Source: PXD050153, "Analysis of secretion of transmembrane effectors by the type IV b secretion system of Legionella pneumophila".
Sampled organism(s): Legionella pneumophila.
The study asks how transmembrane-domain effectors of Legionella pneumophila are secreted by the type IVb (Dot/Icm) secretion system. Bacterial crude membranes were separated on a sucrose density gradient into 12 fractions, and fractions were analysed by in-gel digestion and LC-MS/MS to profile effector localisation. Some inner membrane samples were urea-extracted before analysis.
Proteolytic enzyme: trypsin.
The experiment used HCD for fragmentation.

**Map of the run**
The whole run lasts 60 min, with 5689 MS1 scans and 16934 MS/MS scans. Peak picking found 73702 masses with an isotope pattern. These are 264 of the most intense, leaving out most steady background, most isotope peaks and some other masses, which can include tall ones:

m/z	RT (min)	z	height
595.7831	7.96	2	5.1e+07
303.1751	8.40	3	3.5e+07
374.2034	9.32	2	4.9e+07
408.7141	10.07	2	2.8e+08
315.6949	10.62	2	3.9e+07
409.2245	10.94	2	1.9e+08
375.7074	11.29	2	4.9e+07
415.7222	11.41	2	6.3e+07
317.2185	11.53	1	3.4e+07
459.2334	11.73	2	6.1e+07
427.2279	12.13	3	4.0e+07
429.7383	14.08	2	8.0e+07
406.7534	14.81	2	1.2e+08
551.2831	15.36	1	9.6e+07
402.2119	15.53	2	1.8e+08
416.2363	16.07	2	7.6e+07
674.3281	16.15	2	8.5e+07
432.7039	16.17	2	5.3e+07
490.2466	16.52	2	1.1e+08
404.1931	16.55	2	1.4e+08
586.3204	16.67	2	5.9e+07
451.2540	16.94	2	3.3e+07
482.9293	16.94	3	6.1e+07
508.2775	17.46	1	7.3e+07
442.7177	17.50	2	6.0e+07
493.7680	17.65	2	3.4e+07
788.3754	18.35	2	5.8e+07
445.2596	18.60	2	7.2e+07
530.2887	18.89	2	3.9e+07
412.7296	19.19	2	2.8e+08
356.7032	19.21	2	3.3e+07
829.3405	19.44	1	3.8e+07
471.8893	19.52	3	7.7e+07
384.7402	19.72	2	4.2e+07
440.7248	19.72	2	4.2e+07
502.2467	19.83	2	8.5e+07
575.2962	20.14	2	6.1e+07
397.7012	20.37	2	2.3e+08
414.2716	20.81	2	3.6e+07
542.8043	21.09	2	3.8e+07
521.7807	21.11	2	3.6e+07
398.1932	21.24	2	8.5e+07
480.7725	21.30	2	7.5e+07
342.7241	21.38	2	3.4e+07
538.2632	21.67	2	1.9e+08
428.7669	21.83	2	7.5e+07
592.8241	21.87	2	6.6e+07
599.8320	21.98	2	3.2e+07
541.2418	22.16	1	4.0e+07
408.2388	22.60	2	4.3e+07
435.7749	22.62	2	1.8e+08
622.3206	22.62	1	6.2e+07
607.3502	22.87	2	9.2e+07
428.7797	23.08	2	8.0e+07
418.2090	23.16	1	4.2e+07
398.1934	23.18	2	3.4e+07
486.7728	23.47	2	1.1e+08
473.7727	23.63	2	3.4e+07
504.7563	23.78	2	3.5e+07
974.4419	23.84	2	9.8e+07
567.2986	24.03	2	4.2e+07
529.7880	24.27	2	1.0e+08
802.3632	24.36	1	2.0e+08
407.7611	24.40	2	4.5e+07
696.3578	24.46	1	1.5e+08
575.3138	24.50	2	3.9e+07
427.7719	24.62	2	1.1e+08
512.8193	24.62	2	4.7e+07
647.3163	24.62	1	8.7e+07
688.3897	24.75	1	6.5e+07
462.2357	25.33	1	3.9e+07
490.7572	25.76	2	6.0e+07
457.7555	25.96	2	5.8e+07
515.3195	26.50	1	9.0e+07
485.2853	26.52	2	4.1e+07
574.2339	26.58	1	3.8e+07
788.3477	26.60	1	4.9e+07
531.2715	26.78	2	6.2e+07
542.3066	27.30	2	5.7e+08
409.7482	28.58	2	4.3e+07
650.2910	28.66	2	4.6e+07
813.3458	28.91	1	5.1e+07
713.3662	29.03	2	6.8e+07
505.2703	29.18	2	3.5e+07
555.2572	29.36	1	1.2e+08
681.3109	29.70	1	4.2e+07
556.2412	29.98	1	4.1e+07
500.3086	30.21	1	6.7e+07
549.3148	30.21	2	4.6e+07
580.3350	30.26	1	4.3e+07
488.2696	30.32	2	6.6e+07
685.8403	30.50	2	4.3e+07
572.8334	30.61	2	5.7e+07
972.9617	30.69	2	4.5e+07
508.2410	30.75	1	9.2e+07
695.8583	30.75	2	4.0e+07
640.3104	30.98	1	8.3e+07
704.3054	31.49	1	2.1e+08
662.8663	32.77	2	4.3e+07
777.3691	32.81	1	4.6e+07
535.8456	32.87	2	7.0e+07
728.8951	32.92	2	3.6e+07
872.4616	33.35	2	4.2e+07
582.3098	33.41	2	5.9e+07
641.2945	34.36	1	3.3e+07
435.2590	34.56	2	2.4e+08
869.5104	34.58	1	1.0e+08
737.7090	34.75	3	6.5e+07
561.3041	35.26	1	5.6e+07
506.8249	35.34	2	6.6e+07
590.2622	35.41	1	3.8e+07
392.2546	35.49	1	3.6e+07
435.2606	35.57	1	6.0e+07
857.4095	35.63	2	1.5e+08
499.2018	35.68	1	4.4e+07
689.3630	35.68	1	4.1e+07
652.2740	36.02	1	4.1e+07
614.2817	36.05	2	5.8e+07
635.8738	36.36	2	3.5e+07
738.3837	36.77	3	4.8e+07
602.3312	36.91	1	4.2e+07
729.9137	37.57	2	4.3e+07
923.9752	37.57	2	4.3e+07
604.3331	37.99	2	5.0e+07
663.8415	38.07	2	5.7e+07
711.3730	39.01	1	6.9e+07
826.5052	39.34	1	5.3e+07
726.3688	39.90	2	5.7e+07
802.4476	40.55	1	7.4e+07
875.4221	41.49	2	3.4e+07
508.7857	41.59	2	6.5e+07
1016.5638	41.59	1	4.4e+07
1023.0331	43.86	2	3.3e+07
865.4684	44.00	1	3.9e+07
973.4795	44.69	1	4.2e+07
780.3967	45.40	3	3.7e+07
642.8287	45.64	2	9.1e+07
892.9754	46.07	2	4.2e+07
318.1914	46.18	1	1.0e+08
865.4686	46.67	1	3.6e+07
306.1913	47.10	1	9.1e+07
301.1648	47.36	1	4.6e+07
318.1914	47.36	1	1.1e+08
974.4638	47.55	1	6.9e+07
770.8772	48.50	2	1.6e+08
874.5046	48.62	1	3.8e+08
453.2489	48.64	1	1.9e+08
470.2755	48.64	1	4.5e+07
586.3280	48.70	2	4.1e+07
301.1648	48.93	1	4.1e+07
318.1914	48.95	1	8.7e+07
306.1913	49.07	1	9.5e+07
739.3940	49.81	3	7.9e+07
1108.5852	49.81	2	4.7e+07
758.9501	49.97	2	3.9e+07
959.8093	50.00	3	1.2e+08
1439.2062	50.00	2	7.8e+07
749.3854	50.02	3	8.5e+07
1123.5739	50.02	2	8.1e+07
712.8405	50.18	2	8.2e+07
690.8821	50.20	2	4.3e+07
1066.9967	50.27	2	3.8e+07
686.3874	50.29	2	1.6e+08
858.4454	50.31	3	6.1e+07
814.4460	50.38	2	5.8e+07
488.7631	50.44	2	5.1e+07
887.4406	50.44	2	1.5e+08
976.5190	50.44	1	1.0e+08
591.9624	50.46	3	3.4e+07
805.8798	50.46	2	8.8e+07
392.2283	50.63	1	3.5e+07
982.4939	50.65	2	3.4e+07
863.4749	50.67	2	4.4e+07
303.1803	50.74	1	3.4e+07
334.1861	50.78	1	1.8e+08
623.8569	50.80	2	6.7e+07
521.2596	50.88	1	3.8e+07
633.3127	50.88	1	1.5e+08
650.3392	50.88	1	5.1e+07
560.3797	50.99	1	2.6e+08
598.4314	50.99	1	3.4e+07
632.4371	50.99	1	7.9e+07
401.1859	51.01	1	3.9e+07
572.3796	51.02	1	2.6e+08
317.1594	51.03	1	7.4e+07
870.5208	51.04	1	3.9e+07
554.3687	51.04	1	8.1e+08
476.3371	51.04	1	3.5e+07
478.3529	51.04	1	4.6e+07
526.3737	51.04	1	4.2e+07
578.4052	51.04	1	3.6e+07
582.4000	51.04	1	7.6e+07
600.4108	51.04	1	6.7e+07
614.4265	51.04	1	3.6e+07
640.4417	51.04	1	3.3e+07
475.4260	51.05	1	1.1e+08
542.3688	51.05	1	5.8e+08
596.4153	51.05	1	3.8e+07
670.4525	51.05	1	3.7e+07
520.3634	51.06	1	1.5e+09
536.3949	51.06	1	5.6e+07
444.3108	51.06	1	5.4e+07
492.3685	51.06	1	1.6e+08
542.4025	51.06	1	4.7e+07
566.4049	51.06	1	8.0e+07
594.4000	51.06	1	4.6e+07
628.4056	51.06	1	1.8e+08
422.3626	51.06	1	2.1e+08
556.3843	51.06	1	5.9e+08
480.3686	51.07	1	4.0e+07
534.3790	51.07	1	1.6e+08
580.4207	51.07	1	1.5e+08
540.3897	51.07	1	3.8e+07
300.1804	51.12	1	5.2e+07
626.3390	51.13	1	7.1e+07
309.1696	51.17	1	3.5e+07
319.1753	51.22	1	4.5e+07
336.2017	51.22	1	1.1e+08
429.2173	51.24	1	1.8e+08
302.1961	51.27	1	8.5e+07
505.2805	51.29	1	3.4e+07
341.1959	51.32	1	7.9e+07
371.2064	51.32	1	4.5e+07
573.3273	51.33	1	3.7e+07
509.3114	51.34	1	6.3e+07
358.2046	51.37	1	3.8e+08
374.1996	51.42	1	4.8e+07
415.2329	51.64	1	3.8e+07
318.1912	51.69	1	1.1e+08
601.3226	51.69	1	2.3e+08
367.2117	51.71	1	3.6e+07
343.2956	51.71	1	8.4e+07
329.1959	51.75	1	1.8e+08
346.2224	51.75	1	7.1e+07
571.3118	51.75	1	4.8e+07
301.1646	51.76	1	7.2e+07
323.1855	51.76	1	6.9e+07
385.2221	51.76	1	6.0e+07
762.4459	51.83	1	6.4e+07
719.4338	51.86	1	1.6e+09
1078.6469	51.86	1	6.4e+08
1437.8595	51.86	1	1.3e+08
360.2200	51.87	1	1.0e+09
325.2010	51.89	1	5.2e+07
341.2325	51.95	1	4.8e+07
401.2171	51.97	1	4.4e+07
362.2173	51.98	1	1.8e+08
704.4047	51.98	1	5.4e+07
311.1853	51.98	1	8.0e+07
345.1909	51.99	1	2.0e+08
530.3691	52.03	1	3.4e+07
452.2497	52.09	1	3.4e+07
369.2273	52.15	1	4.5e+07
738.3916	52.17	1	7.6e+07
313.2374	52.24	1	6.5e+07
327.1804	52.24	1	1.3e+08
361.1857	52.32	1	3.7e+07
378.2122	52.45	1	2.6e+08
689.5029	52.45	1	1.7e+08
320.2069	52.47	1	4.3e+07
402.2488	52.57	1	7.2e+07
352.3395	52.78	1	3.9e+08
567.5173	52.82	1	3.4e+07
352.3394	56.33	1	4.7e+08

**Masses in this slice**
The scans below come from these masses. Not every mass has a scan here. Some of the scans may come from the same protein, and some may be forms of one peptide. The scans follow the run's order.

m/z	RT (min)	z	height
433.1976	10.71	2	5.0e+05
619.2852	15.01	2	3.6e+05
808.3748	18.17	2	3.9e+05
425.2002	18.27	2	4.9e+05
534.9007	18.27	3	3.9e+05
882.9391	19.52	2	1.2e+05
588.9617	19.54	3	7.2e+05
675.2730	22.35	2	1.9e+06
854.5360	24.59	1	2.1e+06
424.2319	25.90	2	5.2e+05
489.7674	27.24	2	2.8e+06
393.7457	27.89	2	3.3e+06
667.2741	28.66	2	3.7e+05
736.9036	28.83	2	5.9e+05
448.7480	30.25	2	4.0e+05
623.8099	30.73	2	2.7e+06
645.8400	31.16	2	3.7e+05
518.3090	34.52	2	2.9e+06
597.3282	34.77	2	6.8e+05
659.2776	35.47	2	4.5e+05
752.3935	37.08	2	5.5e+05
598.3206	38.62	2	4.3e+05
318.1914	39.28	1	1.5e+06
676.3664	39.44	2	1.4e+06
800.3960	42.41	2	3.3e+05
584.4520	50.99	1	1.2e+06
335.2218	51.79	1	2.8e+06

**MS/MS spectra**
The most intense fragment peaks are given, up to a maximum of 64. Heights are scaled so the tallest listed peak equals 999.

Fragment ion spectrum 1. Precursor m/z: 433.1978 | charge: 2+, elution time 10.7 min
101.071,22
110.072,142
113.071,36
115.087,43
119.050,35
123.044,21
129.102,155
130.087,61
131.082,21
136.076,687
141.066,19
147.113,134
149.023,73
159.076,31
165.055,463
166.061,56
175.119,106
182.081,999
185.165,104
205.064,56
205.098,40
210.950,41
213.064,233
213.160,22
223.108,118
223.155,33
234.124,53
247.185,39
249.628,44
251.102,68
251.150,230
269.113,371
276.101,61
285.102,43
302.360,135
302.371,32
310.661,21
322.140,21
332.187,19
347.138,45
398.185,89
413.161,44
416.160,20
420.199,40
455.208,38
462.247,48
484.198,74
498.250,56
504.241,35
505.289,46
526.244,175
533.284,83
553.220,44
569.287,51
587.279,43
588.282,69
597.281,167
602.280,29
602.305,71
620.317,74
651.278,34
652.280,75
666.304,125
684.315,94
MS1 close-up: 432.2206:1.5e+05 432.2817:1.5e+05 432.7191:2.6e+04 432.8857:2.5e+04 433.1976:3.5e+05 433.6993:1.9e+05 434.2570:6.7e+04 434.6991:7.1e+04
ID: IHM[Oxidation]GAASY
Conf.: 99%
What each peak is: {"182.081": "y1", "136.076": "imm Y", "269.113": "y2", "251.150": "b2", "526.244": "b5", "597.281": "b6", "110.072": "imm H", "666.304": "b7-H2O", "684.315": "b7", "398.185": "b3", "533.284": "b6-CH4SO", "620.317": "b7-CH4SO", "251.102": "y2-H2O", "276.101": "M[Oxidation]GA internal", "205.064": "M[Oxidation]G internal", "498.250": "a5", "569.287": "a6", "462.247": "b5-CH4SO", "347.138": "M[Oxidation]GAA internal", "413.161": "HM[Oxidation]GA internal", "285.102": "HM[Oxidation] internal", "455.208": "b4", "223.155": "a2", "159.076": "AS internal", "131.082": "AS-CO internal", "322.140": "y3-H2O", "141.066": "AS-H2O internal"}

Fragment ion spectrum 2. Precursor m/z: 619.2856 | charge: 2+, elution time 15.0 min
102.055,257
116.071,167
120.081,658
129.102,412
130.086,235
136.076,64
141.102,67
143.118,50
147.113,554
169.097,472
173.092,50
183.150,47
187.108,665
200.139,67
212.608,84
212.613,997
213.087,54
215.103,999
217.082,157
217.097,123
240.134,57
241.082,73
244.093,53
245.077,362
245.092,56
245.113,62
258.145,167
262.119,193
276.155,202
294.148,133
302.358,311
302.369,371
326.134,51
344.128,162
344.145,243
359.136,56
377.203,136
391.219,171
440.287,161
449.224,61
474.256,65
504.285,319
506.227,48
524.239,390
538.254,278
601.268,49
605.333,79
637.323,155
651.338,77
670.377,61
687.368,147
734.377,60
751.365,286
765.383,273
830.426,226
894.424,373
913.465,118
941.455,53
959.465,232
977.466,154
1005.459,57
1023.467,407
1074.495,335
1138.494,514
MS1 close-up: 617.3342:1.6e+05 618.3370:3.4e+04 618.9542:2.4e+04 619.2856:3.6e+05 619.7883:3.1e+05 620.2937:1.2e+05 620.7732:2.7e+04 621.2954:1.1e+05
ID: VDEE[Methyl]NIM[Oxidation]TEK
Conf.: 85%
What each peak is: {"215.103": "b2", "187.108": "a2", "147.113": "y1", "1138.494": "y9", "129.102": "y1-H2O", "1023.467": "y8", "524.239": "y4", "894.424": "y7", "1074.495": "y9-CH4SO", "751.365": "y6", "102.055": "imm E", "344.145": "b3", "130.086": "y1-NH3", "959.465": "y8-CH4SO", "830.426": "y7-CH4SO", "276.155": "y2", "258.145": "y2-H2O", "637.323": "y5", "687.368": "y6-CH4SO", "377.203": "y3", "1005.459": "y8-H2O", "326.134": "b3-H2O", "506.227": "y4-H2O"}

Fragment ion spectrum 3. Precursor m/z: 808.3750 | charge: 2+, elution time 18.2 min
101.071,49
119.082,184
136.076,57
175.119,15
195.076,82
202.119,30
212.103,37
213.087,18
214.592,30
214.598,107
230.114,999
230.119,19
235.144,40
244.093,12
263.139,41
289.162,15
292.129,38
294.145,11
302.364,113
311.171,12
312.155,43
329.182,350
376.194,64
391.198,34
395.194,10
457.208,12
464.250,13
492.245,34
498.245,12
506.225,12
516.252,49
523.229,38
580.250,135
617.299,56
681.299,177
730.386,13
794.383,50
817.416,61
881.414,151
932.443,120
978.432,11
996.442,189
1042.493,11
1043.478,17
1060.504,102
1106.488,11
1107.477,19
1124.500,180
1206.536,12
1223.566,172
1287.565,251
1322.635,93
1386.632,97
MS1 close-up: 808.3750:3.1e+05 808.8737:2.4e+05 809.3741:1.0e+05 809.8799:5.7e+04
ID: TQVYQDSLTGM[Oxidation]SNR
Conf.: 99%
What each peak is: {"230.114": "b2", "329.182": "b3", "1287.565": "y11", "996.442": "y9", "1124.500": "y10", "681.299": "y6", "1223.566": "y11-CH4SO", "881.414": "y8", "580.250": "y5", "932.443": "y9-CH4SO", "1060.504": "y10-CH4SO", "1386.632": "y12", "1322.635": "y12-CH4SO", "376.194": "y3", "817.416": "y8-CH4SO", "136.076": "imm Y", "617.299": "y6-CH4SO", "794.383": "y7", "101.071": "imm Q", "516.252": "y5-CH4SO", "312.155": "b3-NH3", "263.139": "VY internal", "235.144": "VY-CO internal", "292.129": "YQ internal", "523.229": "y4", "212.103": "b2-H2O", "492.245": "b4", "391.198": "QVY internal", "202.119": "a2", "1107.477": "y10-NH3", "213.087": "b2-NH3", "289.162": "y2", "175.119": "y1", "730.386": "y7-CH4SO", "464.250": "a4", "311.171": "b3-H2O", "244.093": "QD internal", "506.225": "VYQD internal", "978.432": "y9-H2O", "1106.488": "y10-H2O"}

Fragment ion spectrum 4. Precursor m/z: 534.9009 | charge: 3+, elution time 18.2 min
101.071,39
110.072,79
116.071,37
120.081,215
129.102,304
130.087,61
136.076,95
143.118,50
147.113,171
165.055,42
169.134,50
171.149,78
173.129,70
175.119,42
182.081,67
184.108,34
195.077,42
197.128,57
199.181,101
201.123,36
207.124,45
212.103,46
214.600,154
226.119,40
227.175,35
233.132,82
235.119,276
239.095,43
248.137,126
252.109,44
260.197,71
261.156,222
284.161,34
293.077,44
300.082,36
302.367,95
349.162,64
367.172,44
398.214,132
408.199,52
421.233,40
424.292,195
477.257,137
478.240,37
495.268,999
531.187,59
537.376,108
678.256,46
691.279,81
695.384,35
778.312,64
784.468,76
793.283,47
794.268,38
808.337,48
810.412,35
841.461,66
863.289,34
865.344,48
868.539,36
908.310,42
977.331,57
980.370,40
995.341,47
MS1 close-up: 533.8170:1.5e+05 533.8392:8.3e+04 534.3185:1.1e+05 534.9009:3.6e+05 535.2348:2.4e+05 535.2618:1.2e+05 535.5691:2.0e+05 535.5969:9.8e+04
ID: NPDM[Oxidation]GFDDSIPHNK
Conf.: 95%
What each peak is: {"495.268": "y4", "129.102": "y1-H2O", "235.119": "PH internal", "261.156": "y2", "120.081": "imm F", "147.113": "y1", "477.257": "y4-H2O", "398.214": "y3", "248.137": "y4++", "110.072": "imm H", "173.129": "SI-CO internal", "349.162": "PHN internal", "130.087": "y1-NH3", "531.187": "b5", "977.331": "b9-H2O", "793.283": "b7", "995.341": "b9", "678.256": "b6", "212.103": "b2", "207.124": "PH-CO internal", "252.109": "HN internal", "908.310": "b8", "195.077": "b2-NH3", "478.240": "y4-NH3", "201.123": "SI internal", "695.384": "y6", "810.412": "y7", "184.108": "a2"}

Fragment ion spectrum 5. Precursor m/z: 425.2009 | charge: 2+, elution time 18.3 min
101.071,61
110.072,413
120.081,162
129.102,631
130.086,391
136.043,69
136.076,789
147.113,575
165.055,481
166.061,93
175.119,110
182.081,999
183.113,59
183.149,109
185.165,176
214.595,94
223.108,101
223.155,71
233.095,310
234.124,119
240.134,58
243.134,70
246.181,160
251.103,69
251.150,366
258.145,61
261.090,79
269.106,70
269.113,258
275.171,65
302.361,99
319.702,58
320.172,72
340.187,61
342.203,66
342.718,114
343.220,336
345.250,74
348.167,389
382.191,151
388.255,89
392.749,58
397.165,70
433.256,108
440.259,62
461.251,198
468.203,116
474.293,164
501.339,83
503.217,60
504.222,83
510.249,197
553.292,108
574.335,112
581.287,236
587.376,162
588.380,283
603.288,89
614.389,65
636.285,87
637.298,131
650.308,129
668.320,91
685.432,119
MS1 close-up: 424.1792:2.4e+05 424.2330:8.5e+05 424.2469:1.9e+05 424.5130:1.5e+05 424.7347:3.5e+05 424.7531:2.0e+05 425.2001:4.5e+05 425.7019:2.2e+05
Compared with scan 1, this peptide measures about 15.99 Da lighter. Shared peaks include scan 1's b2, y1 and y2. Shifted by that mass: scan 1's b3 to 382.191, b5 to 510.249, b6 to 581.287, b7 to 668.320.
ID: IHMGAASY
Conf.: 98%
What each peak is: {"182.081": "y1", "136.076": "imm Y", "110.072": "imm H", "251.150": "b2", "269.113": "y2", "581.287": "b6", "510.249": "b5", "382.191": "b3", "650.308": "b7-H2O", "553.292": "a6", "668.320": "b7", "223.155": "a2", "397.165": "HMGA internal", "251.103": "y2-H2O"}

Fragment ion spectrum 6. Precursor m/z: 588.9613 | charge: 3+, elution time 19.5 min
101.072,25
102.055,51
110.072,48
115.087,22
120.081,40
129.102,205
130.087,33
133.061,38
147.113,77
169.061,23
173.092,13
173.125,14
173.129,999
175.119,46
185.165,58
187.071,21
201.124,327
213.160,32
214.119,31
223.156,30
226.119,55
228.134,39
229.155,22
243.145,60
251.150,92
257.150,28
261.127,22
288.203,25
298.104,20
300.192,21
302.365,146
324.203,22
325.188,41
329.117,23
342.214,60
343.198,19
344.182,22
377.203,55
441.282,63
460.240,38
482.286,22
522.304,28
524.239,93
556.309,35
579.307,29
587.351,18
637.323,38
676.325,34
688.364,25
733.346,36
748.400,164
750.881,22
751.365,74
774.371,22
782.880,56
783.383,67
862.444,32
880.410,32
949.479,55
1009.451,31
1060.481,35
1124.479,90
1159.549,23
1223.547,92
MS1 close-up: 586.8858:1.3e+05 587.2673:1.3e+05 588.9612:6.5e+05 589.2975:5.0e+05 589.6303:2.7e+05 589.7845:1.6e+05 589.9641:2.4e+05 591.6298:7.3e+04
Relative to scan 2, this peptide measures about 527.31 Da heavier. The peaks in common include scan 2's y1, y3, y4, y5 and y6.
ID: SLVNKVDEENIM[Oxidation]TEK
Conf.: 99%
What each peak is: {"173.129": "a2", "201.124": "b2", "129.102": "y1-H2O", "524.239": "y4", "1223.547": "y10", "1124.479": "y9", "147.113": "y1", "751.365": "y6", "783.383": "y13++ isotope", "441.282": "VNKV internal", "342.214": "VNK internal", "243.145": "NK internal", "185.165": "LV-CO internal", "782.880": "y13++", "377.203": "y3", "102.055": "imm E", "228.134": "NI internal", "637.323": "y5", "460.240": "y4-CH4SO", "733.346": "y12++", "1060.481": "y9-CH4SO", "676.325": "y11++", "130.087": "y1-NH3", "213.160": "LV internal", "880.410": "y7", "1009.451": "y8", "214.119": "VN internal", "1159.549": "y10-CH4SO", "774.371": "y13-NH3++", "261.127": "IM[Oxidation] internal", "750.881": "y13-CH4SO++", "300.192": "b3", "343.198": "KVD internal"}

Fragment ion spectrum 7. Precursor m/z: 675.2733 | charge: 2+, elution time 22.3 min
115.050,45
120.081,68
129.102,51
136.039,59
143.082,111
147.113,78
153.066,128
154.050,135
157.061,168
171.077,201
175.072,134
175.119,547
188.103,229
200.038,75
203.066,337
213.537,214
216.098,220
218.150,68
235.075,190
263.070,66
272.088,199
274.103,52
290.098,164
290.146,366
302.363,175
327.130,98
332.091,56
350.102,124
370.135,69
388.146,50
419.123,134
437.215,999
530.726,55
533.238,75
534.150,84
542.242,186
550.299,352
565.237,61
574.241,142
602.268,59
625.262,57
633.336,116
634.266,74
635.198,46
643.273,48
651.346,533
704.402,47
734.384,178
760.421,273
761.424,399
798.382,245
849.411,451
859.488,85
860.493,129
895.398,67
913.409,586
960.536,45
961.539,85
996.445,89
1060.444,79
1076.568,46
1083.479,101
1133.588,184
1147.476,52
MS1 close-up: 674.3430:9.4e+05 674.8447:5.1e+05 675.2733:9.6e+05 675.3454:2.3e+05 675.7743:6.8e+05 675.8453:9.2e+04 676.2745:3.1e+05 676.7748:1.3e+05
ID: SDSM[Oxidation]DM[Oxidation]TIFDR
Conf.: 99%
What each peak is: {"437.215": "y3", "913.409": "y7", "175.119": "y1", "651.346": "y5", "849.411": "y7-CH4SO", "290.146": "y2", "550.299": "y4", "203.066": "b2", "798.382": "y6", "272.088": "b3-H2O", "235.075": "SM[Oxidation] internal", "542.242": "y9-CH4SO++", "734.384": "y6-CH4SO", "290.098": "b3", "574.241": "y9++", "175.072": "a2", "419.123": "b4-H2O", "350.102": "DSM[Oxidation] internal", "633.336": "y5-H2O", "1083.479": "y9-CH4SO", "996.445": "y8-CH4SO", "534.150": "b5-H2O", "1060.444": "y8", "120.081": "imm F", "895.398": "y7-H2O", "263.070": "M[Oxidation]D internal", "565.237": "y9-H2O++", "332.091": "DSM[Oxidation]-H2O internal", "530.726": "y8++", "1147.476": "y9", "643.273": "precursor-CH4SO++", "635.198": "b6-CH4SO"}

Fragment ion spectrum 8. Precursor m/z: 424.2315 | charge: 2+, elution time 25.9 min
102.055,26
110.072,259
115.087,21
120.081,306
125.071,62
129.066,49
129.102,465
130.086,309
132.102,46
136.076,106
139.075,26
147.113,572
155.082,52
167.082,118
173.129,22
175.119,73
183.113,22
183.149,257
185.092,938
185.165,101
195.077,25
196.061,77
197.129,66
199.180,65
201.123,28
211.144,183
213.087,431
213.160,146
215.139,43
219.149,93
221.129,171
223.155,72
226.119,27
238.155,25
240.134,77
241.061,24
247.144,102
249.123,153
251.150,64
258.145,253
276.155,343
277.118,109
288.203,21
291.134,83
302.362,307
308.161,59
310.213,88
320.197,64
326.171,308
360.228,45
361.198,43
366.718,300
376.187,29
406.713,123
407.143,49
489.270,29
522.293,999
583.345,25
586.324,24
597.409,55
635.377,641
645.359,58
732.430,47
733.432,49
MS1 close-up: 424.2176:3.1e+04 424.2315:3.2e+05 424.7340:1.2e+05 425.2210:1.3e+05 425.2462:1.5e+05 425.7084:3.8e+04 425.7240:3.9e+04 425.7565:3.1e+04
ID: DPLVFEK
Conf.: 85%
What each peak is: {"522.293": "y4", "185.092": "a2", "635.377": "y5", "147.113": "y1", "129.102": "y1-H2O", "213.087": "b2", "276.155": "y2", "130.086": "y1-NH3", "326.171": "b3", "120.081": "imm F", "366.718": "y6++", "183.149": "PL-CO internal", "258.145": "y2-H2O", "211.144": "PL internal", "249.123": "FE-CO internal", "213.160": "LV internal", "277.118": "FE internal", "247.144": "VF internal", "185.165": "LV-CO internal", "219.149": "VF-CO internal", "310.213": "PLV internal", "308.161": "b3-H2O", "732.430": "y6", "360.228": "LVF internal", "376.187": "VFE internal", "489.270": "LVFE internal", "102.055": "imm E", "195.077": "b2-H2O", "586.324": "PLVFE internal"}

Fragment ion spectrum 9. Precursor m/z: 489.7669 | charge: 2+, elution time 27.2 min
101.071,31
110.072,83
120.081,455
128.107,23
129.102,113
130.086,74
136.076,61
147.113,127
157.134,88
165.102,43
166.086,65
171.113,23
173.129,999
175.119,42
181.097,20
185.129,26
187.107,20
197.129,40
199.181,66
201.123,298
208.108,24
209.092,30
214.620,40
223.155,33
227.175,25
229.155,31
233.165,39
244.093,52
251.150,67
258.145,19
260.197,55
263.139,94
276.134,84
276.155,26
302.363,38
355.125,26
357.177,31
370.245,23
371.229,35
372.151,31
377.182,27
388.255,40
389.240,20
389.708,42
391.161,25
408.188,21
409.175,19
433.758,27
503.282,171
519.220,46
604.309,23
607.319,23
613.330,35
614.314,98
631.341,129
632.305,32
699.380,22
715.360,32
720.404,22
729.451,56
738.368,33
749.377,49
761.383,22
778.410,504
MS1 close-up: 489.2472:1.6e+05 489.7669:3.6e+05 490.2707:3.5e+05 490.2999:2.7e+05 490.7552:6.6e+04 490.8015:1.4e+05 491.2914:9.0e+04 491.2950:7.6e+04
ID: SLFQDQLK
Conf.: 99%
What each peak is: {"173.129": "a2", "778.410": "y6", "120.081": "imm F", "201.123": "b2", "503.282": "y4", "631.341": "y5", "147.113": "y1", "129.102": "y1-H2O", "614.314": "y5-NH3", "276.134": "FQ internal", "130.086": "y1-NH3", "260.197": "y2", "244.093": "QD internal", "519.220": "FQDQ internal", "389.708": "y6++", "388.255": "y3", "613.330": "y5-H2O", "371.229": "y3-NH3", "372.151": "QDQ internal", "101.071": "imm Q", "357.177": "DQL internal", "391.161": "FQD internal", "370.245": "y3-H2O", "761.383": "y6-NH3"}

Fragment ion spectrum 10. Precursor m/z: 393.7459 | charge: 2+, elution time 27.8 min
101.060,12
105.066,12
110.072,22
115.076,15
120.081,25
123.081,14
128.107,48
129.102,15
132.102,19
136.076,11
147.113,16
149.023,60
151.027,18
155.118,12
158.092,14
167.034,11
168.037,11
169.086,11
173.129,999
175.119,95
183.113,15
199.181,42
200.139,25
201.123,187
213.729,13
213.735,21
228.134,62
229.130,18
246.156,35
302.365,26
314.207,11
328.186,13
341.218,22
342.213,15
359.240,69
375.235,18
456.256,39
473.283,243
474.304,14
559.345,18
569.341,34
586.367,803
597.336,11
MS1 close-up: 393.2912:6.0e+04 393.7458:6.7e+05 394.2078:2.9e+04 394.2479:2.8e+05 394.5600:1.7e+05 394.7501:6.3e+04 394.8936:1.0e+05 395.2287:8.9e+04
ID: SILNLAR
Conf.: 99%
What each peak is: {"173.129": "a2", "586.367": "y5", "473.283": "y4", "201.123": "b2", "175.119": "y1", "359.240": "y3", "228.134": "LN internal", "456.256": "y4-NH3", "246.156": "y2", "569.341": "y5-NH3", "200.139": "LN-CO internal", "341.218": "ILN internal", "229.130": "y2-NH3", "183.113": "b2-H2O", "342.213": "y3-NH3", "158.092": "y1-NH3", "314.207": "b3"}

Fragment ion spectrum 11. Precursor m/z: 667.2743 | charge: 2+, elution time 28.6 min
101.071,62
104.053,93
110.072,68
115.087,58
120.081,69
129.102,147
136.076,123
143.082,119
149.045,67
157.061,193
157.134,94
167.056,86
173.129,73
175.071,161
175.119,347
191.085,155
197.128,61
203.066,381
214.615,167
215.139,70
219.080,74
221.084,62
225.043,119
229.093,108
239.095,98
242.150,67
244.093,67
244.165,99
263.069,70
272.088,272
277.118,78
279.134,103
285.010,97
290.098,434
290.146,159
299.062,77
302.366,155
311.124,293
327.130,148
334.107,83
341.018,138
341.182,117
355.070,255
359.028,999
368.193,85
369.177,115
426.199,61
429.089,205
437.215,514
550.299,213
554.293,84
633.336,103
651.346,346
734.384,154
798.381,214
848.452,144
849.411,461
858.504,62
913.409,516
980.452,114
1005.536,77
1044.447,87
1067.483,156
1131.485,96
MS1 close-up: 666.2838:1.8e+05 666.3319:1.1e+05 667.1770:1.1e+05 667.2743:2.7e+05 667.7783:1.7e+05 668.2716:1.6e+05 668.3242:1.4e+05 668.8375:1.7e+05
Against scan 7, the neutral mass is about 16.00 Da lighter. Shared peaks include that scan's b3, y1, y2, y3, y4, y5, y6 and y7. Moved by the same mass: that scan's y8 to 1044.447, y9 to 1131.485.
ID: SDSMDM[Oxidation]TIFDR
Conf.: 99%
What each peak is: {"913.409": "y7", "437.215": "y3", "849.411": "y7-CH4SO", "290.098": "b3", "203.066": "b2", "175.119": "y1", "651.346": "y5", "272.088": "b3-H2O", "798.381": "y6", "550.299": "y4", "175.071": "a2", "290.146": "y2", "1067.483": "y9-CH4SO", "734.384": "y6-CH4SO", "980.452": "y8-CH4SO", "633.336": "y5-H2O", "1131.485": "y9", "104.053": "imm M", "1044.447": "y8", "334.107": "DSM internal", "120.081": "imm F"}

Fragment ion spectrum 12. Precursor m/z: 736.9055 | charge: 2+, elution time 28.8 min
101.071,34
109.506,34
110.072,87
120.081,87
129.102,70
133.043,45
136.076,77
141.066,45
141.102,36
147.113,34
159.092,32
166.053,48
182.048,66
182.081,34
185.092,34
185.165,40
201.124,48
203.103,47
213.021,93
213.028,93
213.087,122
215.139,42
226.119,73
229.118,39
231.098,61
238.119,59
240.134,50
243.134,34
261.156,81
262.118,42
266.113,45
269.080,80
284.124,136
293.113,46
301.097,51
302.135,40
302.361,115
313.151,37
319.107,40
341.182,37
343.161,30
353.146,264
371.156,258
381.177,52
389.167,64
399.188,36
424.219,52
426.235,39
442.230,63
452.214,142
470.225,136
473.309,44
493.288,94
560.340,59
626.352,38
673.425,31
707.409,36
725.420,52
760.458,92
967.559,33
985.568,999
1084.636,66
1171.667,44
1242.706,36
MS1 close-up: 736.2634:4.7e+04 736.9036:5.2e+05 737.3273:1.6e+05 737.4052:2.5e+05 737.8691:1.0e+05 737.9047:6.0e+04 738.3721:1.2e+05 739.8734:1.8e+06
ID: ETASVPQSLSLVNK
Conf.: 99%
What each peak is: {"985.568": "y9", "371.156": "b4-H2O", "284.124": "b3-H2O", "470.225": "b5-H2O", "213.087": "b2-H2O", "493.288": "y9++", "760.458": "y7", "261.156": "y2", "226.119": "PQ internal", "129.102": "y1-H2O", "1084.636": "y10", "389.167": "b4", "231.098": "b2", "560.340": "y5", "201.124": "SL internal", "203.103": "a2", "1171.667": "y11", "473.309": "y4", "302.135": "b3", "426.235": "PQSL internal", "626.352": "PQSLSL internal", "313.151": "PQS internal", "1242.706": "y12", "147.113": "y1", "101.071": "imm Q", "967.559": "y9-H2O", "673.425": "y6"}

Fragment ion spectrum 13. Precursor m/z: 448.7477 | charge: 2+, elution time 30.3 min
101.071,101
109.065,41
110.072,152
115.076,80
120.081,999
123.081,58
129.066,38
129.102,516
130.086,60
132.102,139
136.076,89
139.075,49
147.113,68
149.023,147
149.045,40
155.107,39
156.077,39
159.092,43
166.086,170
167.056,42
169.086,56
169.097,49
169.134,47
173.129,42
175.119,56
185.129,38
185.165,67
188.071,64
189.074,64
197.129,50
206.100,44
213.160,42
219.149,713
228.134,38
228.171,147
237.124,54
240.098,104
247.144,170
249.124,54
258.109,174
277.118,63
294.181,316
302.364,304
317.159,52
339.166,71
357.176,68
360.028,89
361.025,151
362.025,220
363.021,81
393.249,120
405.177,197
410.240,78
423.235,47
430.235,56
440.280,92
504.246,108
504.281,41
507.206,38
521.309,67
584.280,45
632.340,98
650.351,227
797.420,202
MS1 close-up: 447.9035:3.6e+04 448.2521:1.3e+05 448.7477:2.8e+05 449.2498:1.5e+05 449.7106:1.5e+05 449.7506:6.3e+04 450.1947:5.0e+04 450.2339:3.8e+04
ID: VFEQVKF
Conf.: 99%
What each peak is: {"120.081": "imm F", "219.149": "a2", "294.181": "y2", "650.351": "y5", "797.420": "y6", "405.177": "FEQ internal", "258.109": "EQ internal", "166.086": "y1", "247.144": "b2", "228.171": "VK internal", "393.249": "y3", "504.246": "b4", "240.098": "EQ-H2O internal", "101.071": "imm Q", "632.340": "y5-H2O", "339.166": "EQV-H2O internal", "357.176": "EQV internal", "521.309": "y4", "277.118": "FE internal", "249.124": "FE-CO internal", "504.281": "y4-NH3", "228.134": "QV internal"}

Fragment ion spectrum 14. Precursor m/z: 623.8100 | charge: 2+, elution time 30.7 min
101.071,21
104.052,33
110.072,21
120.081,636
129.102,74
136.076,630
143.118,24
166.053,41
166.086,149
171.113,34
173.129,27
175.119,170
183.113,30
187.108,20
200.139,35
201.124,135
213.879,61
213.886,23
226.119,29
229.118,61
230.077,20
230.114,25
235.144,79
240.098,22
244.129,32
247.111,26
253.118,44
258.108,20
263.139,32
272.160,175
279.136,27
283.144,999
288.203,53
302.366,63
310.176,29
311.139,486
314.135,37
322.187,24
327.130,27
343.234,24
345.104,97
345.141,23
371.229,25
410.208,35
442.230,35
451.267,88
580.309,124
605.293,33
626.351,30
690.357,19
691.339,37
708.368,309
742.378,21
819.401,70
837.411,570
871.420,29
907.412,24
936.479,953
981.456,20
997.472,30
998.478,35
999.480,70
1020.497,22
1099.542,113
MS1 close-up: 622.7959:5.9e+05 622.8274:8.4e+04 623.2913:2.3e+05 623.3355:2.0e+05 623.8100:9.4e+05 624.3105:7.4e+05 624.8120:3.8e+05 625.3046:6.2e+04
ID: FYVEQEYLR
Conf.: 99%
What each peak is: {"283.144": "a2", "936.479": "y7", "120.081": "imm F", "136.076": "imm Y", "837.411": "y6", "311.139": "b2", "708.368": "y5", "175.119": "y1", "201.124": "VE-CO internal", "580.309": "y4", "1099.542": "y8", "451.267": "y3", "235.144": "YV-CO internal", "819.401": "y6-H2O", "229.118": "VE internal", "288.203": "y2", "691.339": "y5-NH3", "410.208": "b3", "263.139": "YV internal", "230.114": "EQ-CO internal", "240.098": "EQ-H2O internal", "101.071": "imm Q", "258.108": "EQ internal", "690.357": "y5-H2O"}

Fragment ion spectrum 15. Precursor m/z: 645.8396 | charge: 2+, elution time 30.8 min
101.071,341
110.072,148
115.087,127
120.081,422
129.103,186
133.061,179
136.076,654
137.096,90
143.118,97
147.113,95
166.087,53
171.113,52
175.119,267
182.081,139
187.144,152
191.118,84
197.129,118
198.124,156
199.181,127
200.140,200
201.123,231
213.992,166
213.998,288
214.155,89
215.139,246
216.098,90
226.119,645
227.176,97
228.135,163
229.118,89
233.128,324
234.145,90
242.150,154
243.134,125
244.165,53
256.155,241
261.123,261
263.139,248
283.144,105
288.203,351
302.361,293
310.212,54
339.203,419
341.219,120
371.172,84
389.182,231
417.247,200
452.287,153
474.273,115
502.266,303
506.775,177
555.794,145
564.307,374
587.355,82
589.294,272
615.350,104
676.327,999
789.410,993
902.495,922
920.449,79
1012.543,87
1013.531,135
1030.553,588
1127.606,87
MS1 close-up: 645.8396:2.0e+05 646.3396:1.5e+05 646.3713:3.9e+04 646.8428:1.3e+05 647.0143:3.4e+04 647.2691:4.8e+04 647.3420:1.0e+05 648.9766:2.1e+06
ID: YPQLISGDEIR
Conf.: 99%
What each peak is: {"676.327": "y6", "789.410": "y7", "902.495": "y8", "136.076": "imm Y", "226.119": "PQ internal", "1030.553": "y9", "339.203": "PQL internal", "564.307": "y10++", "288.203": "y2", "101.071": "imm Q", "233.128": "a2", "502.266": "b4", "589.294": "y5", "175.119": "y1", "261.123": "b2", "215.139": "EI-CO internal", "201.123": "IS internal", "389.182": "b3", "417.247": "y3", "506.775": "y9-H2O++", "198.124": "PQ-CO internal", "242.150": "QL internal", "452.287": "PQLI internal", "555.794": "y10-NH3++", "1013.531": "y9-NH3", "199.181": "LI-CO internal", "243.134": "EI internal", "474.273": "a4", "615.350": "b5", "227.176": "LI internal", "214.155": "QL-CO internal", "1012.543": "y9-H2O", "1127.606": "y10", "371.172": "b3-H2O", "587.355": "a5"}

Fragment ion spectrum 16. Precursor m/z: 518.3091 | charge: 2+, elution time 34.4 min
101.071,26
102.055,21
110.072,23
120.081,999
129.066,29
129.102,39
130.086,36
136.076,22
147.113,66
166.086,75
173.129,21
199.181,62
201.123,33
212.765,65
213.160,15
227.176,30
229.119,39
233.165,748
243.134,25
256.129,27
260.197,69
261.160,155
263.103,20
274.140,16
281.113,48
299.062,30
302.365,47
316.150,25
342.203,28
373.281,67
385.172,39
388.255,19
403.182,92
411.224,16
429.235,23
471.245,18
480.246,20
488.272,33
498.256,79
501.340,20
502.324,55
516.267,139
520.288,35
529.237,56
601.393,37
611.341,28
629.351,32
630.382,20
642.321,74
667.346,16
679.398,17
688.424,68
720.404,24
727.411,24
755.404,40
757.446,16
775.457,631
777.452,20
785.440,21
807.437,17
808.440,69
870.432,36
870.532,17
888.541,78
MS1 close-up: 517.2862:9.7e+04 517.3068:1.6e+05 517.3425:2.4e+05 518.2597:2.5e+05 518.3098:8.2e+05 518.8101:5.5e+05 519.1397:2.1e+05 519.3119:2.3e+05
ID: FLSSVELIK
Conf.: 99%
What each peak is: {"120.081": "imm F", "233.165": "a2", "775.457": "y7", "261.160": "b2", "403.182": "SSVE internal", "888.541": "y8", "260.197": "y2", "688.424": "y6", "373.281": "y3", "147.113": "y1", "199.181": "LI-CO internal", "502.324": "y4", "229.119": "VE internal", "129.102": "y1-H2O", "601.393": "y5", "130.086": "y1-NH3", "201.123": "LS internal", "227.176": "LI internal", "342.203": "VEL internal", "256.129": "SSV-H2O internal", "243.134": "EL internal", "316.150": "SVE internal", "429.235": "SVEL internal", "102.055": "imm E", "173.129": "LS-CO internal", "870.532": "y8-H2O", "757.446": "y7-H2O", "274.140": "SSV internal"}

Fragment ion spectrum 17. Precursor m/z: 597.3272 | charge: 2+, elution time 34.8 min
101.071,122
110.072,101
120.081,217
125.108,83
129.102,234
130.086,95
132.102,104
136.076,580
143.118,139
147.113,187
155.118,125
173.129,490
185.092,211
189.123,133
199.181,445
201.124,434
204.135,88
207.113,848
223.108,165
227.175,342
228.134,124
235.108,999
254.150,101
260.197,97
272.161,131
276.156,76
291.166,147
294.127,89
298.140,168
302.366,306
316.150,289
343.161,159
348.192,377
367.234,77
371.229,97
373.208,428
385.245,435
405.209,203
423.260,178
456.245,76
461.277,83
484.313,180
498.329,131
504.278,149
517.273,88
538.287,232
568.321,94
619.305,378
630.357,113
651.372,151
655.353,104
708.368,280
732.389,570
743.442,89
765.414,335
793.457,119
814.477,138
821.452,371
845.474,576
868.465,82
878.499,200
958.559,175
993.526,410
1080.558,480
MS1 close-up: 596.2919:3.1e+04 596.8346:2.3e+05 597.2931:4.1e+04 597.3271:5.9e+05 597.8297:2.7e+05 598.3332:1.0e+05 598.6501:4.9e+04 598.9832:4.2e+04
ID: LSDLNIDYLK
Conf.: 99%
What each peak is: {"136.076": "imm Y", "173.129": "a2", "1080.558": "y9", "201.124": "b2", "993.526": "y8", "765.414": "y6", "316.150": "b3", "129.102": "y1-H2O", "538.287": "y4", "878.499": "y7", "147.113": "y1", "423.260": "y3", "298.140": "b3-H2O", "343.161": "DLN internal", "651.372": "y5", "260.197": "y2", "130.086": "y1-NH3", "456.245": "DLNI internal"}

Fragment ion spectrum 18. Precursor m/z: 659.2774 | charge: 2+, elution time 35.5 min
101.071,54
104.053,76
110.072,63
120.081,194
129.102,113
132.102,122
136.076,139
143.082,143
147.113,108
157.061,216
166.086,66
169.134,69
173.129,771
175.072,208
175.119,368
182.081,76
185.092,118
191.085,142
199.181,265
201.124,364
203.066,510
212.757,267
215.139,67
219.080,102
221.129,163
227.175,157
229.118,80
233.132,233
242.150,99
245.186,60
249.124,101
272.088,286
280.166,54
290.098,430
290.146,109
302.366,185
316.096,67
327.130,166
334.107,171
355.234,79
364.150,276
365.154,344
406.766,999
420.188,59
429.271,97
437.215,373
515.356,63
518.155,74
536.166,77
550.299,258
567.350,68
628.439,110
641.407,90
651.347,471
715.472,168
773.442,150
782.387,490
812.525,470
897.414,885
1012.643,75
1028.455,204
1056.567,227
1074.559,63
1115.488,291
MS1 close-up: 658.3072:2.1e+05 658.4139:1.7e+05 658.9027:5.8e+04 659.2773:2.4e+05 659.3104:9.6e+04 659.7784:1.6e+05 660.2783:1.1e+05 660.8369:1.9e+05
Compared with scan 11, the neutral mass is about 15.99 Da lighter. Shared peaks include that scan's b2, b3, y1, y2, y3, y4 and y5. Shifted by that mass: scan 11's y6 to 782.387, y7 to 897.414, y8 to 1028.455, y9 to 1115.488.
ID: SDSMDMTIFDR
Conf.: 99%
What each peak is: {"897.414": "y7", "203.066": "b2", "782.387": "y6", "651.347": "y5", "290.098": "b3", "437.215": "y3", "175.119": "y1", "1115.488": "y9", "272.088": "b3-H2O", "550.299": "y4", "175.072": "a2", "1028.455": "y8", "120.081": "imm F", "334.107": "DSM internal", "290.146": "y2", "536.166": "b5", "104.053": "imm M", "518.155": "b5-H2O", "316.096": "DSM-H2O internal", "420.188": "y3-NH3"}

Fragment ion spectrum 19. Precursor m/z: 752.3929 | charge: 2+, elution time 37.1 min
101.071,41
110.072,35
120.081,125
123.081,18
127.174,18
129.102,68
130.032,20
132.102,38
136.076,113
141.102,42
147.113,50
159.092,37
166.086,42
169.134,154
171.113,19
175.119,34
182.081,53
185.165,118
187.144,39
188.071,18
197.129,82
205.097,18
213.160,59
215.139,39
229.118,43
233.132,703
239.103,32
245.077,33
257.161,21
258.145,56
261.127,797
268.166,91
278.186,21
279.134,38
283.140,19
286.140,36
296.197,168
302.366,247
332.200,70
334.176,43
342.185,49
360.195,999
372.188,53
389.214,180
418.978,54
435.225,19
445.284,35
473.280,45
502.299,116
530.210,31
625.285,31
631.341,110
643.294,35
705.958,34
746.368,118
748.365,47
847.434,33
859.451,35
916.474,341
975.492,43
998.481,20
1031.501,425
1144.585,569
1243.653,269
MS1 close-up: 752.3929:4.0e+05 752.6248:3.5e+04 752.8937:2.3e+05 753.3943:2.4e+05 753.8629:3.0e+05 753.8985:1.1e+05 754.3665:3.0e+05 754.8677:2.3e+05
ID: M[Oxidation]LVIDGLDELNQK
Conf.: 99%
What each peak is: {"360.195": "b3", "261.127": "b2", "233.132": "a2", "1144.585": "y10", "1031.501": "y9", "916.474": "y8", "1243.653": "y11", "389.214": "y3", "296.197": "b3-CH4SO", "746.368": "y6", "185.165": "LV-CO internal", "502.299": "y4", "631.341": "y5", "197.129": "b2-CH4SO", "332.200": "a3", "129.102": "y1-H2O", "213.160": "LV internal", "258.145": "y2-NH3", "372.188": "y3-NH3", "147.113": "y1", "342.185": "b3-H2O", "473.280": "b4", "229.118": "ID internal", "101.071": "imm Q", "286.140": "IDG internal", "445.284": "a4", "859.451": "y7", "245.077": "DE internal", "257.161": "y2-H2O", "171.113": "GL internal"}

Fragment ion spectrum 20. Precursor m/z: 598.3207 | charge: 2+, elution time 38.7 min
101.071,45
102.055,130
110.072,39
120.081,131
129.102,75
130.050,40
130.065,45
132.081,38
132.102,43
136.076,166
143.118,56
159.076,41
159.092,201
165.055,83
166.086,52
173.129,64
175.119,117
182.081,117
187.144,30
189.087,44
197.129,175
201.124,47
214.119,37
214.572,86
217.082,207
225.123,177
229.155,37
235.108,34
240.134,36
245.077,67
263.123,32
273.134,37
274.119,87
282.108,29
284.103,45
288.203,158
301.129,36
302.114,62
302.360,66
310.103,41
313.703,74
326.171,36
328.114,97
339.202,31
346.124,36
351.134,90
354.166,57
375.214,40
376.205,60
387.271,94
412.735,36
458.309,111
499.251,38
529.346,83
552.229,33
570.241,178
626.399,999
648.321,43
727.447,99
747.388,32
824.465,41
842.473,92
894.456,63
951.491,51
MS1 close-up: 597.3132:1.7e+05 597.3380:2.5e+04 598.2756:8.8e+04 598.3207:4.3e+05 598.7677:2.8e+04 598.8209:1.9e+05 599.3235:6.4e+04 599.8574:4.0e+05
ID: [Gln->pyro-Glu]-QLEDTPAAVLR
Conf.: 99%
What each peak is: {"626.399": "y6", "217.082": "DT internal", "570.241": "b5", "225.123": "b2", "197.129": "a2", "288.203": "y2", "102.055": "imm E", "175.119": "y1", "458.309": "y4", "727.447": "y7", "328.114": "EDT-H2O internal", "387.271": "y3", "842.473": "y8", "529.346": "y5", "313.703": "y6++", "245.077": "ED internal", "354.166": "b3", "101.071": "imm Q", "189.087": "DT-CO internal", "824.465": "y8-H2O", "412.735": "y8-H2O++", "326.171": "a3", "346.124": "EDT internal", "240.134": "PAA internal", "552.229": "b5-H2O", "339.202": "PAAV internal"}

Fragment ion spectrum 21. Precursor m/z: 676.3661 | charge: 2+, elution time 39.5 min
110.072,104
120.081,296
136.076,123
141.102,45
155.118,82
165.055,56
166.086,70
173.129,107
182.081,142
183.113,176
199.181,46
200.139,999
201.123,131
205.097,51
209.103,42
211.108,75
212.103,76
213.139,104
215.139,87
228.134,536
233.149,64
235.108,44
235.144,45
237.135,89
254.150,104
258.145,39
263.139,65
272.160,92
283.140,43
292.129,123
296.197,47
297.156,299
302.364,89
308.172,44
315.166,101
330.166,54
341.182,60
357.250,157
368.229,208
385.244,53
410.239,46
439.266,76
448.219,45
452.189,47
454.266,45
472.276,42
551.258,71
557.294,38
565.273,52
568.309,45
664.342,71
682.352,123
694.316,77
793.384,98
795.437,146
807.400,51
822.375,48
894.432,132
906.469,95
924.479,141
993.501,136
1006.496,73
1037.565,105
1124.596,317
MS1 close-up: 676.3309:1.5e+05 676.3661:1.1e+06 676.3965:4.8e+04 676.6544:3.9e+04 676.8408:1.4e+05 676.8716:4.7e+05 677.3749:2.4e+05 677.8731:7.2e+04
ID: NLSLEINEAHVL
Conf.: 99%
What each peak is: {"200.139": "a2", "228.134": "b2", "1124.596": "y10", "297.156": "b3-H2O", "368.229": "y3", "183.113": "LS-H2O internal", "795.437": "y7", "924.479": "y8", "201.123": "LS internal", "682.352": "y6", "173.129": "LS-CO internal", "1037.565": "y9", "110.072": "imm H", "315.166": "b3", "906.469": "y8-H2O", "237.135": "HV internal", "439.266": "y4", "211.108": "b2-NH3", "664.342": "y6-H2O", "330.166": "SLE internal", "452.189": "NEAH internal", "410.239": "b4-H2O", "568.309": "y5", "308.172": "AHV internal", "209.103": "AH internal", "557.294": "b5"}

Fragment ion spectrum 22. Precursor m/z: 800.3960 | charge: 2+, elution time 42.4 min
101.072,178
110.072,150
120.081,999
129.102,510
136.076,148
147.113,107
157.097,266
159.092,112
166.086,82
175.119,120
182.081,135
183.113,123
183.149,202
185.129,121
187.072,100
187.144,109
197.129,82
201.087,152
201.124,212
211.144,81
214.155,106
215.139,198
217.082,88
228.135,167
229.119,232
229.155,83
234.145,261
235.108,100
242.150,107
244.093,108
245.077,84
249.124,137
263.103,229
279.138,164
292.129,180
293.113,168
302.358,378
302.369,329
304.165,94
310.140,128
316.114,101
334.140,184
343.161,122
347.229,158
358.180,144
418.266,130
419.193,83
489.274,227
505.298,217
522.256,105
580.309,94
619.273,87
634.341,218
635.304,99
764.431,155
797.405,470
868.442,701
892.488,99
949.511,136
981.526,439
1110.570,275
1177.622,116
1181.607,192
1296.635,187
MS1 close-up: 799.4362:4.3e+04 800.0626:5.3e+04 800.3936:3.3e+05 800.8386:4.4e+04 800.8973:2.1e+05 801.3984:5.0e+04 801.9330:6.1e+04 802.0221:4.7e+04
ID: GVFDAELAYESALSK
Conf.: 90%
What each peak is: {"120.081": "imm F", "868.442": "y8", "129.102": "a2", "797.405": "y7", "981.526": "y9", "1110.570": "y10", "157.097": "b2", "234.145": "y2", "263.103": "FD internal", "634.341": "y6", "505.298": "y5", "201.124": "LS internal", "1181.607": "y11", "1296.635": "y12", "334.140": "FDA internal", "293.113": "YE internal", "347.229": "y3", "201.087": "AE internal", "136.076": "imm Y", "418.266": "y4", "183.113": "LS-H2O internal", "185.129": "LA internal", "147.113": "y1", "316.114": "DAE internal", "187.072": "DA internal", "235.108": "AY internal", "304.165": "b3", "217.082": "ES internal", "619.273": "b6", "419.193": "b4"}

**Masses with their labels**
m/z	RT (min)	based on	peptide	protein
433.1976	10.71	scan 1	IHM[Oxidation]GAASY	csrD
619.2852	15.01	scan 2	VDEE[Methyl]NIM[Oxidation]TEK	Lpg1803 family Dot/Icm T4SS effector (A0A133X5K9)
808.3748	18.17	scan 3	TQVYQDSLTGM[Oxidation]SNR	csrD
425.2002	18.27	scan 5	IHMGAASY	csrD
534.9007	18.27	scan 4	NPDM[Oxidation]GFDDSIPHNK	Lpg1803 family Dot/Icm T4SS effector (A0A133X5K9)
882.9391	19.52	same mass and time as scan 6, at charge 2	SLVNKVDEENIM[Oxidation]TEK	Lpg1803 family Dot/Icm T4SS effector (A0A133X5K9)
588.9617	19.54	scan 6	SLVNKVDEENIM[Oxidation]TEK	Lpg1803 family Dot/Icm T4SS effector (A0A133X5K9)
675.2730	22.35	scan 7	SDSM[Oxidation]DM[Oxidation]TIFDR	Lpg1803 family Dot/Icm T4SS effector (A0A133X5K9)
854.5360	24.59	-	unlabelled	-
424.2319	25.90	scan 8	DPLVFEK	csrD
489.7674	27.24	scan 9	SLFQDQLK	csrD
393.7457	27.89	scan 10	SILNLAR	Lpg1803 family Dot/Icm T4SS effector (A0A133X5K9)
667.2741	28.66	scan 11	SDSMDM[Oxidation]TIFDR	Lpg1803 family Dot/Icm T4SS effector (A0A133X5K9)
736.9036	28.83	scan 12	ETASVPQSLSLVNK	Lpg1803 family Dot/Icm T4SS effector (A0A133X5K9)
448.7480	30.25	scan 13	VFEQVKF	Lpg1803 family Dot/Icm T4SS effector (A0A133X5K9)
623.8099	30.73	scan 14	FYVEQEYLR	Lpg1803 family Dot/Icm T4SS effector (A0A133X5K9)
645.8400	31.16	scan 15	YPQLISGDEIR	csrD
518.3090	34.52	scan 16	FLSSVELIK	csrD
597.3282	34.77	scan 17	LSDLNIDYLK	csrD
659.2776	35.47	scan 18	SDSMDMTIFDR	Lpg1803 family Dot/Icm T4SS effector (A0A133X5K9)
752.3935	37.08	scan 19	M[Oxidation]LVIDGLDELNQK	csrD
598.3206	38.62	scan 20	[Gln->pyro-Glu]-QLEDTPAAVLR	csrD
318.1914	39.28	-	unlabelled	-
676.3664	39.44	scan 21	NLSLEINEAHVL	csrD
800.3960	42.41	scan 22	GVFDAELAYESALSK	Lpg1803 family Dot/Icm T4SS effector (A0A133X5K9)
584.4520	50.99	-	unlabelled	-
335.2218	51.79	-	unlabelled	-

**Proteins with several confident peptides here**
- Scans 1, 3, 5, 8, 9, 15, 16, 17, 19, 20 and 21: 10 peptides of Two component histidine kinase, GGDEF domain protein/EAL domain protein (csrD, A0A378K697). These scans cover residues 221-228, 235-248, 272-284, 329-335, 356-363, 400-410, 506-528, 563-572 and 631-639 of its 639 residues.
- Scans 2, 4, 6, 7, 10, 11, 12, 13, 14, 18 and 22: 9 peptides of Lpg1803 family Dot/Icm T4SS effector (JBJ86_07930, A0A133X5K9). These scans cover residues 65-90, 149-155, 160-173, 209-223 and 243-266 of its 311 residues.